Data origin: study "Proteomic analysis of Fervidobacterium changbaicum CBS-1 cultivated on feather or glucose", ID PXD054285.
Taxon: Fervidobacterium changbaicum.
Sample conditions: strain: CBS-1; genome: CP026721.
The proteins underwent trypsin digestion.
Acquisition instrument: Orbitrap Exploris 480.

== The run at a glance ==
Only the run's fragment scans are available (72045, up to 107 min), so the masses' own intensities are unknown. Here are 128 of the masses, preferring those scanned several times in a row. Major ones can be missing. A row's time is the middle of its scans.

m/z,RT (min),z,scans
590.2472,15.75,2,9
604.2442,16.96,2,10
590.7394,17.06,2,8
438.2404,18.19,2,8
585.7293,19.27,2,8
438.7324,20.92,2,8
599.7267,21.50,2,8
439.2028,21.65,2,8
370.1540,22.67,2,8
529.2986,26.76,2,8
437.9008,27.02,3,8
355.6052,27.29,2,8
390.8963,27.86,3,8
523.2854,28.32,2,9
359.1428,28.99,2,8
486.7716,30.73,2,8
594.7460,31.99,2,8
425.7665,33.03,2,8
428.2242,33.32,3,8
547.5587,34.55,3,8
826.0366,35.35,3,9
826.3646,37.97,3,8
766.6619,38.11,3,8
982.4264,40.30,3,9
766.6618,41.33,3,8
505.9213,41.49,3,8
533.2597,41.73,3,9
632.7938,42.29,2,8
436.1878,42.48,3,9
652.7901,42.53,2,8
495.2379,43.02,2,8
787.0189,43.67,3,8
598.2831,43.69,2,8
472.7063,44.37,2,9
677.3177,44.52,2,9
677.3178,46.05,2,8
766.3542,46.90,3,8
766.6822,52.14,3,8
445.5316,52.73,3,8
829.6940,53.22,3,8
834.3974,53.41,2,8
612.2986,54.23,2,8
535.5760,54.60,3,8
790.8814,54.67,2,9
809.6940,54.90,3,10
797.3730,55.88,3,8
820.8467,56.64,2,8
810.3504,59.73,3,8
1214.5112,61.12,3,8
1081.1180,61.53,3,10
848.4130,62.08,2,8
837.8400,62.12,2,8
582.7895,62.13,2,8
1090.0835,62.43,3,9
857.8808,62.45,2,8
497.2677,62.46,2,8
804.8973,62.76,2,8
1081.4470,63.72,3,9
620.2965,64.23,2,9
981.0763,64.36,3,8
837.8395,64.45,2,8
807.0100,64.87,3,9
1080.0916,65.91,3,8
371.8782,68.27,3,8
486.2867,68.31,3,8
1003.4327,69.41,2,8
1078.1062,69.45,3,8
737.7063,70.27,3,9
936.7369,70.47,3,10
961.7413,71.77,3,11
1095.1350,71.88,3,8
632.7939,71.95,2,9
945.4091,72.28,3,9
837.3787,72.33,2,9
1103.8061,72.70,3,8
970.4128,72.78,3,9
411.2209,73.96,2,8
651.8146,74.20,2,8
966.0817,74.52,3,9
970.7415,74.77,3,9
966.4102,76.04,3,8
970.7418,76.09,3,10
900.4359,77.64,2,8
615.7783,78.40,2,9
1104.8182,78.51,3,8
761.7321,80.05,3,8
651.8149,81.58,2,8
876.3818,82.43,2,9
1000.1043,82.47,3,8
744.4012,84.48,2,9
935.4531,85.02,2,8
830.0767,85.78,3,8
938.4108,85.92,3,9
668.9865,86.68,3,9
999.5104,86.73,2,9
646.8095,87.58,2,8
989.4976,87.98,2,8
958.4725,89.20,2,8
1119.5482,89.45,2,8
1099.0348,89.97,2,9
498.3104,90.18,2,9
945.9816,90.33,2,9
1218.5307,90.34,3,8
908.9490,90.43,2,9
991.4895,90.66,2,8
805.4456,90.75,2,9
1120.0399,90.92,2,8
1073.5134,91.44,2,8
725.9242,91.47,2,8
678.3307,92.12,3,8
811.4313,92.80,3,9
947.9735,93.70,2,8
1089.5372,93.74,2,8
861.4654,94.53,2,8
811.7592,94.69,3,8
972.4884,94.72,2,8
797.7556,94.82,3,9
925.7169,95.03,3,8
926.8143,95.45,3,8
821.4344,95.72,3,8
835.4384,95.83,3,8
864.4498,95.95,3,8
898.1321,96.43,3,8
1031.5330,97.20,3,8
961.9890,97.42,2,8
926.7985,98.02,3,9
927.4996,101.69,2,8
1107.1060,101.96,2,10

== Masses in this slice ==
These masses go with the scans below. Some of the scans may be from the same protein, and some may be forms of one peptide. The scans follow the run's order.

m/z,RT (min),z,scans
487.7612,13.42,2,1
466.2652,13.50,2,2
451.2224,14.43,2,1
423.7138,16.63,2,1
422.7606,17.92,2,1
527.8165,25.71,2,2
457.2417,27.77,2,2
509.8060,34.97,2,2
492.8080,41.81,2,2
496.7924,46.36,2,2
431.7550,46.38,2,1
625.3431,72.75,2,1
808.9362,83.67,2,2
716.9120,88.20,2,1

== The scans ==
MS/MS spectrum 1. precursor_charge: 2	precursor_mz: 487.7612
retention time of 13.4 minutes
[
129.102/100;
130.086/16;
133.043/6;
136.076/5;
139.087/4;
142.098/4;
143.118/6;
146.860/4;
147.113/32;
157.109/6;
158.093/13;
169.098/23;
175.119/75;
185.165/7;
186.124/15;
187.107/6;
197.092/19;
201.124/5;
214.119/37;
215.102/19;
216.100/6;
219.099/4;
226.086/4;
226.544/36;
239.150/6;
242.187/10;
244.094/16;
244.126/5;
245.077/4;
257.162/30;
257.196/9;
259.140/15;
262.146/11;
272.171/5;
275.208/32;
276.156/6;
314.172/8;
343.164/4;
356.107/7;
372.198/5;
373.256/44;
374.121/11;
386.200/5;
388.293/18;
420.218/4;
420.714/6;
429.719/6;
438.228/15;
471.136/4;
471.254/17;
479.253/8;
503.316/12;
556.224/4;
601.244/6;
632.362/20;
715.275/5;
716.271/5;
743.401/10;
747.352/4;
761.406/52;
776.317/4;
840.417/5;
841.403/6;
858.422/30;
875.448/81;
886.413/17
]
Marked peaks: 129.102 = y1-18 | 130.086 = y1-17 | 147.113 = y1 | 186.124 = a2 | 197.092 = b2-17 | 214.119 = b2 | 216.100 = internal NE-28 | 242.187 = internal IK | 244.094 = internal NE | 245.077 = internal ED | 257.196 = y2-18 | 275.208 = y2 | 343.164 = b3 | 356.107 = internal EED-18 | 372.198 = y6-18^2 | 374.121 = internal EED | 388.293 = y3 | 429.719 = y7-17^2 | 438.228 = y7^2 | 479.253 = p-17^2 | 503.316 = y4 | 632.362 = y5 | 743.401 = y6-18 | 761.406 = y6 | 858.422 = y7-17 | 875.448 = y7
Rank 1: VNEEDIKK
Estimated probability: 99%
Competing matches: -
Source protein: Ribokinase (CBS1_02915, A0ABX5QQT3)

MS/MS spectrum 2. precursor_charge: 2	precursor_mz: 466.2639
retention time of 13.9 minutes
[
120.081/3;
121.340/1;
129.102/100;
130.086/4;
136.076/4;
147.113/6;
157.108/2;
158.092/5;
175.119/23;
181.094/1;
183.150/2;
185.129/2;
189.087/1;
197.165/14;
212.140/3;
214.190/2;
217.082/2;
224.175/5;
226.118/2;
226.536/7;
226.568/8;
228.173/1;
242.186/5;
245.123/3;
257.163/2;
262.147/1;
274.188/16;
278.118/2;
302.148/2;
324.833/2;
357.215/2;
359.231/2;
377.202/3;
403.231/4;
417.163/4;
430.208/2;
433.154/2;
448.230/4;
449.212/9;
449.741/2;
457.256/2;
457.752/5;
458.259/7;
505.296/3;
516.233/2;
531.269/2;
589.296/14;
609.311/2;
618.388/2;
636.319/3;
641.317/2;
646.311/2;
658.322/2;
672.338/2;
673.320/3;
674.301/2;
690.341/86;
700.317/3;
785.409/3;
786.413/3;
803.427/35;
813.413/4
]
Marked peaks: 157.108 = y1-18 | 158.092 = y1-17 | 175.119 = y1 | 214.190 = a2 | 224.175 = b2-18 | 242.186 = b2 | 257.163 = y2-17 | 274.188 = y2 | 403.231 = y3 | 417.163 = internal TGEE | 457.256 = p-18^2 | 457.752 = p-17^2 | 589.296 = y5 | 641.317 = b6-17 | 672.338 = y6-18 | 673.320 = y6-17 | 690.341 = y6 | 785.409 = y7-18 | 803.427 = y7
Rank 1: KLTGEEVR
Estimated probability: 80%
Competing matches: KITGEEVR - 20%
Source protein: NfeD family protein (CBS1_01285, A0AAE5XA99)

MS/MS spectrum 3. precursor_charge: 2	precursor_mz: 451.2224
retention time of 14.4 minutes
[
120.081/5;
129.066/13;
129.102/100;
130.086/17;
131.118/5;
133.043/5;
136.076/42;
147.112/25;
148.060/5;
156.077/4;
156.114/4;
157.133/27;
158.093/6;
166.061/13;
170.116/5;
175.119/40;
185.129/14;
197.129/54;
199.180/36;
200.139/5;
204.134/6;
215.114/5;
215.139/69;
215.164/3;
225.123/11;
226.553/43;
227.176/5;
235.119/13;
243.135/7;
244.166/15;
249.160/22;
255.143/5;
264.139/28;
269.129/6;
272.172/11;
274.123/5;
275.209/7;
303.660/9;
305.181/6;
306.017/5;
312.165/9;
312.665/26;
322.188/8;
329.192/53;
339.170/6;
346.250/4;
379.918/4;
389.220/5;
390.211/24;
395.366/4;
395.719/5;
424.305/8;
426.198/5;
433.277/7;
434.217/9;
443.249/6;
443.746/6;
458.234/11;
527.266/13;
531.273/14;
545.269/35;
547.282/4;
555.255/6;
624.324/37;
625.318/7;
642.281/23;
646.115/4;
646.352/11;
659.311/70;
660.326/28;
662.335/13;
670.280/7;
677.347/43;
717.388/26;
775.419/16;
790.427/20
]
Marked peaks: 158.093 = y1-17 | 175.119 = y1 | 215.139 = a2 | 225.123 = b2-18 | 243.135 = b2 | 255.143 = y2-17 | 272.172 = y2 | 312.165 = y3-17 | 329.192 = y3 | 339.170 = b3-18 | 426.198 = b4-18 | 458.234 = y4 | 545.269 = y5 | 642.281 = y6-17 | 659.311 = y6
Rank 1: EINSEGPR
Estimated probability: 99%
Competing matches: -
Source protein: Ribokinase (CBS1_02915, A0ABX5QQT3)

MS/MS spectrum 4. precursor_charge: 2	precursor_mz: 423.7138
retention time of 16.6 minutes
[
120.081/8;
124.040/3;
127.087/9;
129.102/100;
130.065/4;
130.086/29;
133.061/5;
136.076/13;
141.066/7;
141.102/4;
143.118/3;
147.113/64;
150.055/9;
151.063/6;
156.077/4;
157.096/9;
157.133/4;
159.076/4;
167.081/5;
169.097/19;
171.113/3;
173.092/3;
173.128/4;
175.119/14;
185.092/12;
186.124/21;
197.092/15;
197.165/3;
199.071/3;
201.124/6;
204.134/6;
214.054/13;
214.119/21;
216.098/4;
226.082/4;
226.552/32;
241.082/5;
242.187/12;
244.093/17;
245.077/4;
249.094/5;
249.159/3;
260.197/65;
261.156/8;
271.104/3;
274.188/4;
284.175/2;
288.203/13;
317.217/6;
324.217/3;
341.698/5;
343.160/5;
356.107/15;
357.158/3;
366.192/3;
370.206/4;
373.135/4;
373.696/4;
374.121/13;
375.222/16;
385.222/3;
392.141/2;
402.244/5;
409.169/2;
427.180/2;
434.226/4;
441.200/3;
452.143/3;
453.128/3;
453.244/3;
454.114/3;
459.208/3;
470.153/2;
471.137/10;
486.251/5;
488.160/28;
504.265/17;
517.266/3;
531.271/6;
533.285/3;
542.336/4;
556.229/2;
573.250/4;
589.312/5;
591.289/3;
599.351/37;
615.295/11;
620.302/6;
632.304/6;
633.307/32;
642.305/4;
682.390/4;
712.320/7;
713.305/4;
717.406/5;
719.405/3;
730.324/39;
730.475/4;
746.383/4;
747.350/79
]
Against scan 1, this peptide measures about 128.09 Da lighter. The peaks in common include that scan's b2, b3 and y1. Moved by the same mass: scan 1's y3 to 260.197 (y2 here), y4 to 375.222 (y3 here), y5 to 504.265 (y4 here), y6 to 633.307 (y5 here), y7 to 747.350 (y6 here).
Marked peaks: 129.102 = y1-18 | 130.086 = y1-17 | 147.113 = y1 | 186.124 = a2 | 197.092 = b2-17 | 214.119 = b2 | 242.187 = y2-18 | 260.197 = y2 | 343.160 = b3 | 356.107 = internal EED-18 | 373.135 = internal NEE | 374.121 = internal EED | 375.222 = y3 | 486.251 = y4-18 | 488.160 = internal NEED | 504.265 = y4 | 615.295 = y5-18 | 633.307 = y5 | 730.324 = y6-17 | 747.350 = y6
Rank 1: VNEEDIK
Estimated probability: 99%
Competing matches: -
Source protein: Ribokinase (CBS1_02915, A0ABX5QQT3)

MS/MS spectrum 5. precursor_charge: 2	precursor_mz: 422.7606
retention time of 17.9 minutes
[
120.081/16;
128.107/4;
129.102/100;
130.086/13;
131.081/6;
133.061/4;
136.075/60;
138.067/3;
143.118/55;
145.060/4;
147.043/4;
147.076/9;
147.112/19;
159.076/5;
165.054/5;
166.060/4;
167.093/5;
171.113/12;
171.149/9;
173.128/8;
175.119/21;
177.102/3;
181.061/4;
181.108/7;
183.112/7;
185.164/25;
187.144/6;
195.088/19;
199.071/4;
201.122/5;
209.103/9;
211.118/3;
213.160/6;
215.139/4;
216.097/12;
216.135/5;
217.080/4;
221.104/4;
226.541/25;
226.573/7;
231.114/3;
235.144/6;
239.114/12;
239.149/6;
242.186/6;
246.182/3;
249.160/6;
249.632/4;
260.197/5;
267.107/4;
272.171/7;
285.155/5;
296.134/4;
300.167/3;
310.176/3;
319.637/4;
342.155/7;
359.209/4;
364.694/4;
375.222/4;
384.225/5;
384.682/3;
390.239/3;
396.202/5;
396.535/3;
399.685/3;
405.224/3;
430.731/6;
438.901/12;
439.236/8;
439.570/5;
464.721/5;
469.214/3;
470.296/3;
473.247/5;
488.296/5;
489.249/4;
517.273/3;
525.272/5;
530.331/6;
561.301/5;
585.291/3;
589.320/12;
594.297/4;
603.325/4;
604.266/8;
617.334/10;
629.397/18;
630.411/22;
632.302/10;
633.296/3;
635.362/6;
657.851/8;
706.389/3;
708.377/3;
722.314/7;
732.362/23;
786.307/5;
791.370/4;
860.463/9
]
Marked peaks: no assignments
Rank 1: no reliable match

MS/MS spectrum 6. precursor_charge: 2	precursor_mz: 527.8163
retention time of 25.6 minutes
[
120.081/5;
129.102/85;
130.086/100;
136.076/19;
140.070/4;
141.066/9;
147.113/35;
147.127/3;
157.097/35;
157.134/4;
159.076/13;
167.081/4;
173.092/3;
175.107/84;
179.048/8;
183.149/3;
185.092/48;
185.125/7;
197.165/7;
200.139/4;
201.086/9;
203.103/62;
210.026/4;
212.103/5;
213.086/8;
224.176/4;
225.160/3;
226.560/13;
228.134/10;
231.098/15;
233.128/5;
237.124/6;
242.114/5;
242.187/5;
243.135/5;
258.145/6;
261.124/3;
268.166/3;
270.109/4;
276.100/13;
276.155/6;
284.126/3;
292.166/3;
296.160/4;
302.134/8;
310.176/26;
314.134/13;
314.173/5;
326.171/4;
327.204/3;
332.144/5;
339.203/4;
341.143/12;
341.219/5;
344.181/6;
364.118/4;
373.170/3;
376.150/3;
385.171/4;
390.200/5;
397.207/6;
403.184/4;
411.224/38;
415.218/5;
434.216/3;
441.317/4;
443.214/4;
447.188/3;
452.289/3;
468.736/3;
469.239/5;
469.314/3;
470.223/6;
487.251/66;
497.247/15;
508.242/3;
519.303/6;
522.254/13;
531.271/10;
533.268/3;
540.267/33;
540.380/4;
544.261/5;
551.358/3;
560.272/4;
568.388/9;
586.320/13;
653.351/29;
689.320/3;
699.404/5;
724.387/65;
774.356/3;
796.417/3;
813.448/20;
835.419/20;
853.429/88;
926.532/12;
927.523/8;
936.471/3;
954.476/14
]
Marked peaks: 129.102 = y1-18 | 130.086 = y1-17 | 147.113 = y1 | 224.176 = b2-18 | 225.160 = b2-17 | 242.187 = b2 | 258.145 = y2-18 | 276.155 = y2 | 327.204 = internal NIV | 339.203 = b3-17 | 341.143 = internal PNE | 341.219 = internal LNI | 373.170 = y3-17 | 390.200 = y3 | 441.317 = a4 | 452.289 = b4-17 | 469.239 = y4-18 | 469.314 = b4 | 470.223 = y4-17 | 487.251 = y4 | 519.303 = p-17^2 | 551.358 = b5-17 | 568.388 = b5 | 586.320 = y5 | 699.404 = y6 | 796.417 = y7-17 | 813.448 = y7 | 926.532 = y8
Rank 1: KLNIVPNEK
Estimated probability: 99%
Competing matches: -
Source protein: Ribokinase (CBS1_02915, A0ABX5QQT3)

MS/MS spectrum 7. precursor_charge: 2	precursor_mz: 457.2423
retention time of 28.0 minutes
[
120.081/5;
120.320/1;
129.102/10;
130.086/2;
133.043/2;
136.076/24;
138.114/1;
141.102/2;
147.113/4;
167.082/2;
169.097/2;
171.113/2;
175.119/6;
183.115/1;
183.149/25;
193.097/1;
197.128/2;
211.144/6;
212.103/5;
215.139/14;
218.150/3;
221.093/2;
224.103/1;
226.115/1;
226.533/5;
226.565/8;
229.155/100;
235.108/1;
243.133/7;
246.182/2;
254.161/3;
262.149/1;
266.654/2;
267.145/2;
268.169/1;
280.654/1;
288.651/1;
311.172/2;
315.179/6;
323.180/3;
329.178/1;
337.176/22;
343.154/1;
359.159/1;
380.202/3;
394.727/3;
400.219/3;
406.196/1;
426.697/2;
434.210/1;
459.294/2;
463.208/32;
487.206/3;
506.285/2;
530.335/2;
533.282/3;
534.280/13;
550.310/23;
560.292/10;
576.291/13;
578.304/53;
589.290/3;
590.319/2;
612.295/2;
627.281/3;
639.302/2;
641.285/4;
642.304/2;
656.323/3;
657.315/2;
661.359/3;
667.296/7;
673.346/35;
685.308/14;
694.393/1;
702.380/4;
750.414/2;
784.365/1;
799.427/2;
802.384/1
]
Marked peaks: 129.102 = y1-18 | 130.086 = y1-17 | 136.076 = immonium Y | 147.113 = y1 | 193.097 = a2 | 218.150 = y2 | 221.093 = b2 | 459.294 = y5 | 530.335 = y6 | 750.414 = y8
Rank 1: YGYAAAVAK
Estimated probability: 80%
Competing matches: anything else - 20%
Source protein: Ribokinase (CBS1_02915, A0ABX5QQT3), if the peptide is right

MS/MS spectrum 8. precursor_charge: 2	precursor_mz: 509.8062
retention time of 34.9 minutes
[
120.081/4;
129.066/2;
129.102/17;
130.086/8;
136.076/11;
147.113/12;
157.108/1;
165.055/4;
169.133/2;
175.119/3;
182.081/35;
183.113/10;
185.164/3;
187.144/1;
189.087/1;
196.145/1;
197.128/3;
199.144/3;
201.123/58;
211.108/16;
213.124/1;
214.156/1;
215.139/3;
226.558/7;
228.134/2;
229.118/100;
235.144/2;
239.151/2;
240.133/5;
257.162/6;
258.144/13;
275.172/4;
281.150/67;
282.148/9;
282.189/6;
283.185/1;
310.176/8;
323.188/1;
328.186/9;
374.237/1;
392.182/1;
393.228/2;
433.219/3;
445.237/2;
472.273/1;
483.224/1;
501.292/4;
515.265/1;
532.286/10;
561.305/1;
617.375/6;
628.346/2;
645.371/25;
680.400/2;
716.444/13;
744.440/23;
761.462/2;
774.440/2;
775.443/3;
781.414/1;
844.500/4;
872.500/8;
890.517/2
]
Marked peaks: 120.081 = immonium F | 129.102 = y1-18 | 130.086 = y1-17 | 147.113 = y1 | 257.162 = y2-18 | 258.144 = y2-17 | 275.172 = y2 | 323.188 = b5^2 | 374.237 = y3 | 433.219 = b3 | 501.292 = p-17^2 | 515.265 = b4-17 | 532.286 = b4 | 617.375 = a5 | 628.346 = b5-17 | 645.371 = b5 | 716.444 = a6 | 744.440 = b6 | 844.500 = y7-18 | 872.500 = b7
Rank 1: RFEVLVQK
Estimated probability: 98%
Competing matches: -
Source protein: Ribokinase (CBS1_02915, A0ABX5QQT3)

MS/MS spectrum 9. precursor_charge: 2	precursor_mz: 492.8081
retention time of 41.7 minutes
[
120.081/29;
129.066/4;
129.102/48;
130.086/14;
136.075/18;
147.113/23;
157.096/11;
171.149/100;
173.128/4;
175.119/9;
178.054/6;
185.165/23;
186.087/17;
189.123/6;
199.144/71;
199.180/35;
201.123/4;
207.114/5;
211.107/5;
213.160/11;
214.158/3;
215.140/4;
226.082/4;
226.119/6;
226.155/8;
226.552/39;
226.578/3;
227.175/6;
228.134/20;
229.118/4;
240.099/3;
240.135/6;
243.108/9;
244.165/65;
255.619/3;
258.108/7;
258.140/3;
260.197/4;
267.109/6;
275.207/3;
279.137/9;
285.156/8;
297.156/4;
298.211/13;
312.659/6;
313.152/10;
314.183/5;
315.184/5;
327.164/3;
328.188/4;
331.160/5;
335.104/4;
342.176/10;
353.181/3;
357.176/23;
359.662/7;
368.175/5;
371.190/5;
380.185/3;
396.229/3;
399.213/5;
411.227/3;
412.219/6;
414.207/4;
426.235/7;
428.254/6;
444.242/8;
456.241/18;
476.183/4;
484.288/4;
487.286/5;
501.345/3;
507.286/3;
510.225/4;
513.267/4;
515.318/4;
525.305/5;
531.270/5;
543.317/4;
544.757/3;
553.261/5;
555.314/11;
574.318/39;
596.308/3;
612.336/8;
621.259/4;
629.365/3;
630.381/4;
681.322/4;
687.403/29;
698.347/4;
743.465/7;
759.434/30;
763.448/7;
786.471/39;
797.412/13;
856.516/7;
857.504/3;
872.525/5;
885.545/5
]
Marked peaks: 129.102 = y1-18 | 130.086 = y1-17 | 147.113 = y1 | 171.149 = a2 | 199.144 = b2 | 226.155 = y2-18 | 244.165 = y2 | 298.211 = b3 | 331.160 = internal SGSV | 487.286 = y5 | 574.318 = y6 | 687.403 = y7 | 786.471 = y8 | 885.545 = y9
Rank 1: VVVISGSVPK
Estimated probability: 99%
Competing matches: -
Source protein: Ribokinase (CBS1_02915, A0ABX5QQT3)

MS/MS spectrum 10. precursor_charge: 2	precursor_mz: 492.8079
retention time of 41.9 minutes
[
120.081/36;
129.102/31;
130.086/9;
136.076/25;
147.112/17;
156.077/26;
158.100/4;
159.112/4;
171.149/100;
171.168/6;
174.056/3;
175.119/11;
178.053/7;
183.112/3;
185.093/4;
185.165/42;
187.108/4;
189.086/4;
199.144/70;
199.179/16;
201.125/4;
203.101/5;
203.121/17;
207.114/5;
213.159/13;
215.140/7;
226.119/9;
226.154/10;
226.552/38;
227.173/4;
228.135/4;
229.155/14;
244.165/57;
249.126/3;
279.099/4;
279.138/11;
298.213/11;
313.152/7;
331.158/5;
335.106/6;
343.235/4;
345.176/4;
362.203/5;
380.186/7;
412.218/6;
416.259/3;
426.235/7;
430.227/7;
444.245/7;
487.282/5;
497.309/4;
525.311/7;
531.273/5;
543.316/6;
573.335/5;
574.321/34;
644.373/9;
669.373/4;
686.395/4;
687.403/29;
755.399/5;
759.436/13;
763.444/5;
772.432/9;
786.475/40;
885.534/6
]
The same precursor as scan 9 and at about the same time. Shared peaks include scan 9's b3, y1, y2, y5, y6, y7, y8 and y9.
Marked peaks: 129.102 = y1-18 | 130.086 = y1-17 | 147.112 = y1 | 159.112 = internal SV-28 | 171.149 = a2 | 183.112 = internal IS-18 | 185.165 = internal VI-28 | 187.108 = internal SV | 199.144 = b2 | 201.125 = internal IS | 213.159 = internal VI | 226.154 = y2-18 | 244.165 = y2 | 298.213 = b3 | 331.158 = internal SGSV | 343.235 = y3 | 345.176 = internal ISGS | 487.282 = y5 | 574.321 = y6 | 687.403 = y7 | 786.475 = y8 | 885.534 = y9
Rank 1: VVVISGSVPK
Estimated probability: 99%
Competing matches: -
Source protein: Ribokinase (CBS1_02915, A0ABX5QQT3)

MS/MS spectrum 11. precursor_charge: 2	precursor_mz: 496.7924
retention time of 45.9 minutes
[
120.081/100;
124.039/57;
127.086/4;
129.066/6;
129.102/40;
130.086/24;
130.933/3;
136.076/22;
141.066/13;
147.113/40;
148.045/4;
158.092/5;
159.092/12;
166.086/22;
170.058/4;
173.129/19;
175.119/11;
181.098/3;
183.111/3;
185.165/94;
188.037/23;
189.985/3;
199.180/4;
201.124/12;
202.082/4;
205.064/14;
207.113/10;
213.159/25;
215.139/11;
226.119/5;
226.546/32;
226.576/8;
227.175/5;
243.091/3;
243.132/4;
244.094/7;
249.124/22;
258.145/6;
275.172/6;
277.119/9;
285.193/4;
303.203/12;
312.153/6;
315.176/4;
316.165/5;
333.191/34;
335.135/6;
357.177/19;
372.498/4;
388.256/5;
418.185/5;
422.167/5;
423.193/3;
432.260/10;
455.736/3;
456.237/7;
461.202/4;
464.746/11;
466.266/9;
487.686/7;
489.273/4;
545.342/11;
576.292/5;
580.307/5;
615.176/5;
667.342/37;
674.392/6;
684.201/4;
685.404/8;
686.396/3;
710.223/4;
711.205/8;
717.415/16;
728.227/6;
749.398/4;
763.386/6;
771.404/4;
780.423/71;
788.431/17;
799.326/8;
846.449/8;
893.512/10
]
Marked peaks: 129.102 = y1-18 | 130.086 = y1-17 | 136.076 = immonium Y | 147.113 = y1 | 185.165 = a2 | 213.159 = b2 | 285.193 = y3-18 | 303.203 = y3 | 335.135 = internal NYG | 422.167 = internal SNYG | 466.266 = y4 | 580.307 = y5 | 667.342 = y6 | 780.423 = y7 | 893.512 = y8
Rank 1: VILSNYGVK
Estimated probability: 99%
Competing matches: -
Source protein: Ribokinase (CBS1_02915, A0ABX5QQT3)

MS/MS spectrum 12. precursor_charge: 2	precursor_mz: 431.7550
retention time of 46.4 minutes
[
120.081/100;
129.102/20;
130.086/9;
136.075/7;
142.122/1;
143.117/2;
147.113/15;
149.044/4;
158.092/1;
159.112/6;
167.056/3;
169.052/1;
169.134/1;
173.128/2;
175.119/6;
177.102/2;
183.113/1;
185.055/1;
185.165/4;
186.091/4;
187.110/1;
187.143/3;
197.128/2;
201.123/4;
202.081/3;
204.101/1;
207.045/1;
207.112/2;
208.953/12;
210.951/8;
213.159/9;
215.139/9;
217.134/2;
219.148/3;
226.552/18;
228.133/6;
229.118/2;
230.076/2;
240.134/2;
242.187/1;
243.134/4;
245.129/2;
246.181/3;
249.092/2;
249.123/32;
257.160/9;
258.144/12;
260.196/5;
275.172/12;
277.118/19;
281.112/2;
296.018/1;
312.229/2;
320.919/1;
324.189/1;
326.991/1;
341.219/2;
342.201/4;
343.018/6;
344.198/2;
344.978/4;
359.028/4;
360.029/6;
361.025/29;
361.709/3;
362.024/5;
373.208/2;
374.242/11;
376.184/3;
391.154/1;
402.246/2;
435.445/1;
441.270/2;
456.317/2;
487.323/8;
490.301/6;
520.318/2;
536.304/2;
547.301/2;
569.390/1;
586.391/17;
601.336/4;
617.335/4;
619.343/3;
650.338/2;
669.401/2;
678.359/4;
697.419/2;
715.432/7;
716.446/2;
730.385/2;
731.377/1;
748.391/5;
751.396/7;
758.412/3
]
Against scan 8, the neutral mass is about 156.10 Da lighter. Recurring here: scan 8's y1, y2 and y3. Shifted by that mass: scan 8's b3 to 277.118 (b2 here), b4 to 376.184 (b3 here).
Marked peaks: 120.081 = immonium F | 129.102 = y1-18 | 130.086 = y1-17 | 147.113 = y1 | 185.165 = internal VL-28 | 201.123 = internal EV-28 | 213.159 = internal VL | 228.133 = internal VQ | 229.118 = internal EV | 249.123 = a2 | 257.160 = y2-18 | 258.144 = y2-17 | 275.172 = y2 | 277.118 = b2 | 312.229 = internal VLV | 324.189 = internal EVL-18 | 341.219 = internal LVQ | 342.201 = internal EVL | 374.242 = y3 | 376.184 = b3 | 441.270 = internal EVLV | 487.323 = y4 | 586.391 = y5 | 697.419 = y6-18 | 715.432 = y6
Rank 1: FEVLVQK
Estimated probability: 99%
Competing matches: -
Source protein: Ribokinase (CBS1_02915, A0ABX5QQT3)

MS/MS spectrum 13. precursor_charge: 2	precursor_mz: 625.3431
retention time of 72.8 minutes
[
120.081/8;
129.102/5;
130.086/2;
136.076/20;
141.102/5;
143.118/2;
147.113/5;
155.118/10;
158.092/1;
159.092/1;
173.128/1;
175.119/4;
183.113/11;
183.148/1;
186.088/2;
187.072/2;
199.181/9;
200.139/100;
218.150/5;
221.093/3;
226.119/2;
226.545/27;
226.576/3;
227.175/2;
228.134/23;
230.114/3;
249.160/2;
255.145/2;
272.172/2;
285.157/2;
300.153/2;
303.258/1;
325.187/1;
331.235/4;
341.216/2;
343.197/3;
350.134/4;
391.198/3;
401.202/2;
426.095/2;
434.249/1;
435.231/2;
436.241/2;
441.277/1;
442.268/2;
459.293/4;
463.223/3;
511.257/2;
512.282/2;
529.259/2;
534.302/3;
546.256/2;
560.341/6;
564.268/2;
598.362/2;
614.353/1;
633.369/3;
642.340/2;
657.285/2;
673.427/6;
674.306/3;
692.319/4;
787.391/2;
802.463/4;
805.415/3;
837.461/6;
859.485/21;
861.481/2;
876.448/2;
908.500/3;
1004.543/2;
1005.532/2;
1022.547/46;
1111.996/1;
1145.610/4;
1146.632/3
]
Marked peaks: 129.102 = y1-18 | 130.086 = y1-17 | 136.076 = immonium Y | 147.113 = y1 | 187.072 = internal GE | 200.139 = a2 | 218.150 = y2 | 221.093 = internal YG | 228.134 = b2 | 230.114 = internal TQ | 325.187 = internal LTQ-18 | 331.235 = y3 | 343.197 = internal LTQ | 350.134 = internal YGE | 391.198 = b3 | 401.202 = internal GELT | 442.268 = y4-17 | 459.293 = y4 | 560.341 = y5 | 673.427 = y6 | 802.463 = y7 | 859.485 = y8 | 1004.543 = y9-18 | 1005.532 = y9-17 | 1022.547 = y9
Rank 1: NIYGELTQIAK
Estimated probability: 99%
Competing matches: -
Source protein: Ribokinase (CBS1_02915, A0ABX5QQT3)

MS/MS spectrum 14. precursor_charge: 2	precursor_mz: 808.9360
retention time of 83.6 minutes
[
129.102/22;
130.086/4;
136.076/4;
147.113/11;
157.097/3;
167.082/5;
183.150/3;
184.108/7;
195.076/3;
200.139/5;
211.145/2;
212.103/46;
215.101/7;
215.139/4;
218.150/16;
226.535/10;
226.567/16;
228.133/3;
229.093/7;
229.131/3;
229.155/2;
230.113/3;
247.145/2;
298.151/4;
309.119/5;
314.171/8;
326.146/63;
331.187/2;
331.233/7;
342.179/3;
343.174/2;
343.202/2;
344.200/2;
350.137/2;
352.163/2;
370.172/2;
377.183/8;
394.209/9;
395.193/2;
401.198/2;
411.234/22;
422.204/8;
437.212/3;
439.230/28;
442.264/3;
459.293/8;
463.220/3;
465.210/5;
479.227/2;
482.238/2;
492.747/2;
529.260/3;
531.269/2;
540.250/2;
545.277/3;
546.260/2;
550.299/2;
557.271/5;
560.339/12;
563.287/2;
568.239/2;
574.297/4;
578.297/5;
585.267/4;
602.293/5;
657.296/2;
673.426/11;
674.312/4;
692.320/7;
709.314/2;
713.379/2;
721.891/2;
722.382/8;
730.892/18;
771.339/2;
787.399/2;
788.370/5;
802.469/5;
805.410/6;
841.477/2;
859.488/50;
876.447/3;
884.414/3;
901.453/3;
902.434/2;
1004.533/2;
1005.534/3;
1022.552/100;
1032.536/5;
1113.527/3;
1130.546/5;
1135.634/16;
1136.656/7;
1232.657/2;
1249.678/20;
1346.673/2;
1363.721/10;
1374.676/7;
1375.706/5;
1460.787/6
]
Relative to scan 13, this peptide measures about 367.19 Da heavier. The peaks in common include scan 13's y2, y3, y4, y5, y6, y7, y8 and y9.
Marked peaks: 129.102 = a2 | 130.086 = y1-17 | 136.076 = immonium Y | 147.113 = y1 | 157.097 = b2 | 184.108 = internal PN-28 | 200.139 = y2-18 | 212.103 = internal PN | 215.139 = internal LT | 218.150 = y2 | 228.133 = internal NI | 229.093 = internal NN | 230.113 = internal TQ | 326.146 = internal PNN | 331.233 = y3 | 342.179 = internal NNI | 350.137 = internal YGE | 439.230 = internal PNNI | 442.264 = y4-17 | 459.293 = y4 | 463.220 = internal IYGE | 465.210 = b5-17 | 482.238 = b5 | 560.339 = y5 | 578.297 = b6-17 | 602.293 = internal PNNIY | 673.426 = y6 | 721.891 = y13-18^2 | 722.382 = y13-17^2 | 730.892 = y13^2 | 802.469 = y7 | 841.477 = y8-18 | 859.488 = y8 | 1004.533 = y9-18 | 1005.534 = y9-17 | 1022.552 = y9 | 1135.634 = y10 | 1232.657 = y11-17 | 1249.678 = y11 | 1363.721 = y12 | 1460.787 = y13
Rank 1: GVPNNIYGELTQIAK
Estimated probability: 99%
Competing matches: -
Source protein: Ribokinase (CBS1_02915, A0ABX5QQT3)

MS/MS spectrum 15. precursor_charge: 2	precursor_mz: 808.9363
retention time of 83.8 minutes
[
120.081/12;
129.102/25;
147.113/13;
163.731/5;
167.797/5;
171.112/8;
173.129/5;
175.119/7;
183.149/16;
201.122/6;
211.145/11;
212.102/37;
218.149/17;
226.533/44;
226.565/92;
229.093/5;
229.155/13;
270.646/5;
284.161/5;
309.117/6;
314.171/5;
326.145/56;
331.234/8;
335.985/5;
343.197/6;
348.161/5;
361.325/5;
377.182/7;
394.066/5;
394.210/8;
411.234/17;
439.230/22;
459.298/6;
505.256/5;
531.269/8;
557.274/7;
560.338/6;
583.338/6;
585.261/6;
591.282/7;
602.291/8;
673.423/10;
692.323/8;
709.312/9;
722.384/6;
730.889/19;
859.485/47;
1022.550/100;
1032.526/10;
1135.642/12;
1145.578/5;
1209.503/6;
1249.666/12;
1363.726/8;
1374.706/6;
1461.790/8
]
The same precursor as scan 14 and at about the same time. Recurring here: that scan's y5, y6, y8, y9, y10, y11, y12 and y13^2.
Marked peaks: 129.102 = a2 | 147.113 = y1 | 201.122 = y2-17 | 218.149 = y2 | 326.145 = internal PNN | 331.234 = y3 | 343.197 = internal LTQ | 439.230 = internal PNNI | 459.298 = y4 | 560.338 = y5 | 602.291 = internal PNNIY | 673.423 = y6 | 722.384 = y13-17^2 | 730.889 = y13^2 | 859.485 = y8 | 1022.550 = y9 | 1135.642 = y10 | 1249.666 = y11 | 1363.726 = y12
Rank 1: GVPNNIYGELTQIAK
Estimated probability: 99%
Competing matches: -
Source protein: Ribokinase (CBS1_02915, A0ABX5QQT3)

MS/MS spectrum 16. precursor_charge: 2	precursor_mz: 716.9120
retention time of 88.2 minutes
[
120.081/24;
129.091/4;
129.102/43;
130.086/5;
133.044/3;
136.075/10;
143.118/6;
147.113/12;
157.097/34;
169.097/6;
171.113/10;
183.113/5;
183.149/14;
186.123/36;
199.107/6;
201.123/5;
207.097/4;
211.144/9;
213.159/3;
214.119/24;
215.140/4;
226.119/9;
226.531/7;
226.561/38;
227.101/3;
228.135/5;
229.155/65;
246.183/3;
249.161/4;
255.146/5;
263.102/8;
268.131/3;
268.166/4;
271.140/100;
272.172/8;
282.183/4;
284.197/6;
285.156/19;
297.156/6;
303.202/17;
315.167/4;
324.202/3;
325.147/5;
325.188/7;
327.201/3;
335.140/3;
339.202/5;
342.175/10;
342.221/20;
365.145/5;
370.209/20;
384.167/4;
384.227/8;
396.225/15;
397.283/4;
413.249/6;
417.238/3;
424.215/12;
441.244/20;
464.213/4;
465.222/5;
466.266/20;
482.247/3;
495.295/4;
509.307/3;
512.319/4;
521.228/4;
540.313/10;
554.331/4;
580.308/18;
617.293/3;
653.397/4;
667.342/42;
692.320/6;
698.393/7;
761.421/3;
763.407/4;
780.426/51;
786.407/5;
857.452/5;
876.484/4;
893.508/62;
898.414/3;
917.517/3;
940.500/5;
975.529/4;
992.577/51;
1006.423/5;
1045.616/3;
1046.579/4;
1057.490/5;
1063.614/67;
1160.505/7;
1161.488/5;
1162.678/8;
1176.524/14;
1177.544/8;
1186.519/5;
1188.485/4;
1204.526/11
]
Relative to scan 11, this peptide measures about 440.24 Da heavier. The peaks in common include that scan's y1, y3, y4, y5, y6, y7 and y8. Moved by the same mass: that scan's b2 to 653.397 (b7 here).
Marked peaks: 129.102 = a2 | 130.086 = y1-17 | 136.075 = immonium Y | 143.118 = internal VA-28 | 147.113 = y1 | 157.097 = b2 | 171.113 = internal VA | 183.113 = internal LS-18 | 186.123 = internal VN-28 | 201.123 = internal LS | 213.159 = internal VI | 214.119 = internal VN | 229.155 = y2-17 | 246.183 = y2 | 271.140 = b3 | 284.197 = internal AVI | 285.156 = internal NVA | 297.156 = internal LSN-18 | 303.202 = y3 | 315.167 = internal LSN | 365.145 = internal SNY | 370.209 = b4 | 384.227 = internal VNVA | 397.283 = internal AVIL | 413.249 = a5 | 424.215 = b5-17 | 441.244 = b5 | 466.266 = y4 | 512.319 = a6 | 540.313 = b6 | 580.308 = y5 | 653.397 = b7 | 667.342 = y6 | 780.426 = y7 | 876.484 = y8-17 | 893.508 = y8 | 992.577 = y9 | 1046.579 = y10-17 | 1063.614 = y10 | 1162.678 = y11
Rank 1: GVNVAVILSNYGVK
Estimated probability: 99%
Competing matches: -
Source protein: Ribokinase (CBS1_02915, A0ABX5QQT3)

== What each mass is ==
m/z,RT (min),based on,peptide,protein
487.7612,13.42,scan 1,VNEEDIKK,Ribokinase (A0ABX5QQT3)
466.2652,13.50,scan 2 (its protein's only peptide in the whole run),KLTGEEVR (I or L uncertain),NfeD family protein (A0AAE5XA99) (rests on one peptide)
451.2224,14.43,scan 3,EINSEGPR,Ribokinase (A0ABX5QQT3)
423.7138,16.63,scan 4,VNEEDIK,Ribokinase (A0ABX5QQT3)
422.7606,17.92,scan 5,unassigned,-
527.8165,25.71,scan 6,KLNIVPNEK,Ribokinase (A0ABX5QQT3)
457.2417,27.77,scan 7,YGYAAAVAK (uncertain),"Ribokinase (A0ABX5QQT3), if the peptide is right"
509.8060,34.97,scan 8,RFEVLVQK,Ribokinase (A0ABX5QQT3)
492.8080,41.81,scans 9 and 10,VVVISGSVPK,Ribokinase (A0ABX5QQT3)
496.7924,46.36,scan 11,VILSNYGVK,Ribokinase (A0ABX5QQT3)
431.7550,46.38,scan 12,FEVLVQK,Ribokinase (A0ABX5QQT3)
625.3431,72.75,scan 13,NIYGELTQIAK,Ribokinase (A0ABX5QQT3)
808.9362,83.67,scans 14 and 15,GVPNNIYGELTQIAK,Ribokinase (A0ABX5QQT3)
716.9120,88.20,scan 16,GVNVAVILSNYGVK,Ribokinase (A0ABX5QQT3)

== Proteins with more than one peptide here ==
- Scans 1, 3, 4, 6, 8, 9, 10, 11, 12, 13, 14, 15 and 16: 11 peptides of Ribokinase (CBS1_02915, A0ABX5QQT3). These scans cover residues 25-33, 42-55, 108-123, 127-134 and 137-161 of its 317 residues. Scan 7 may belong here too.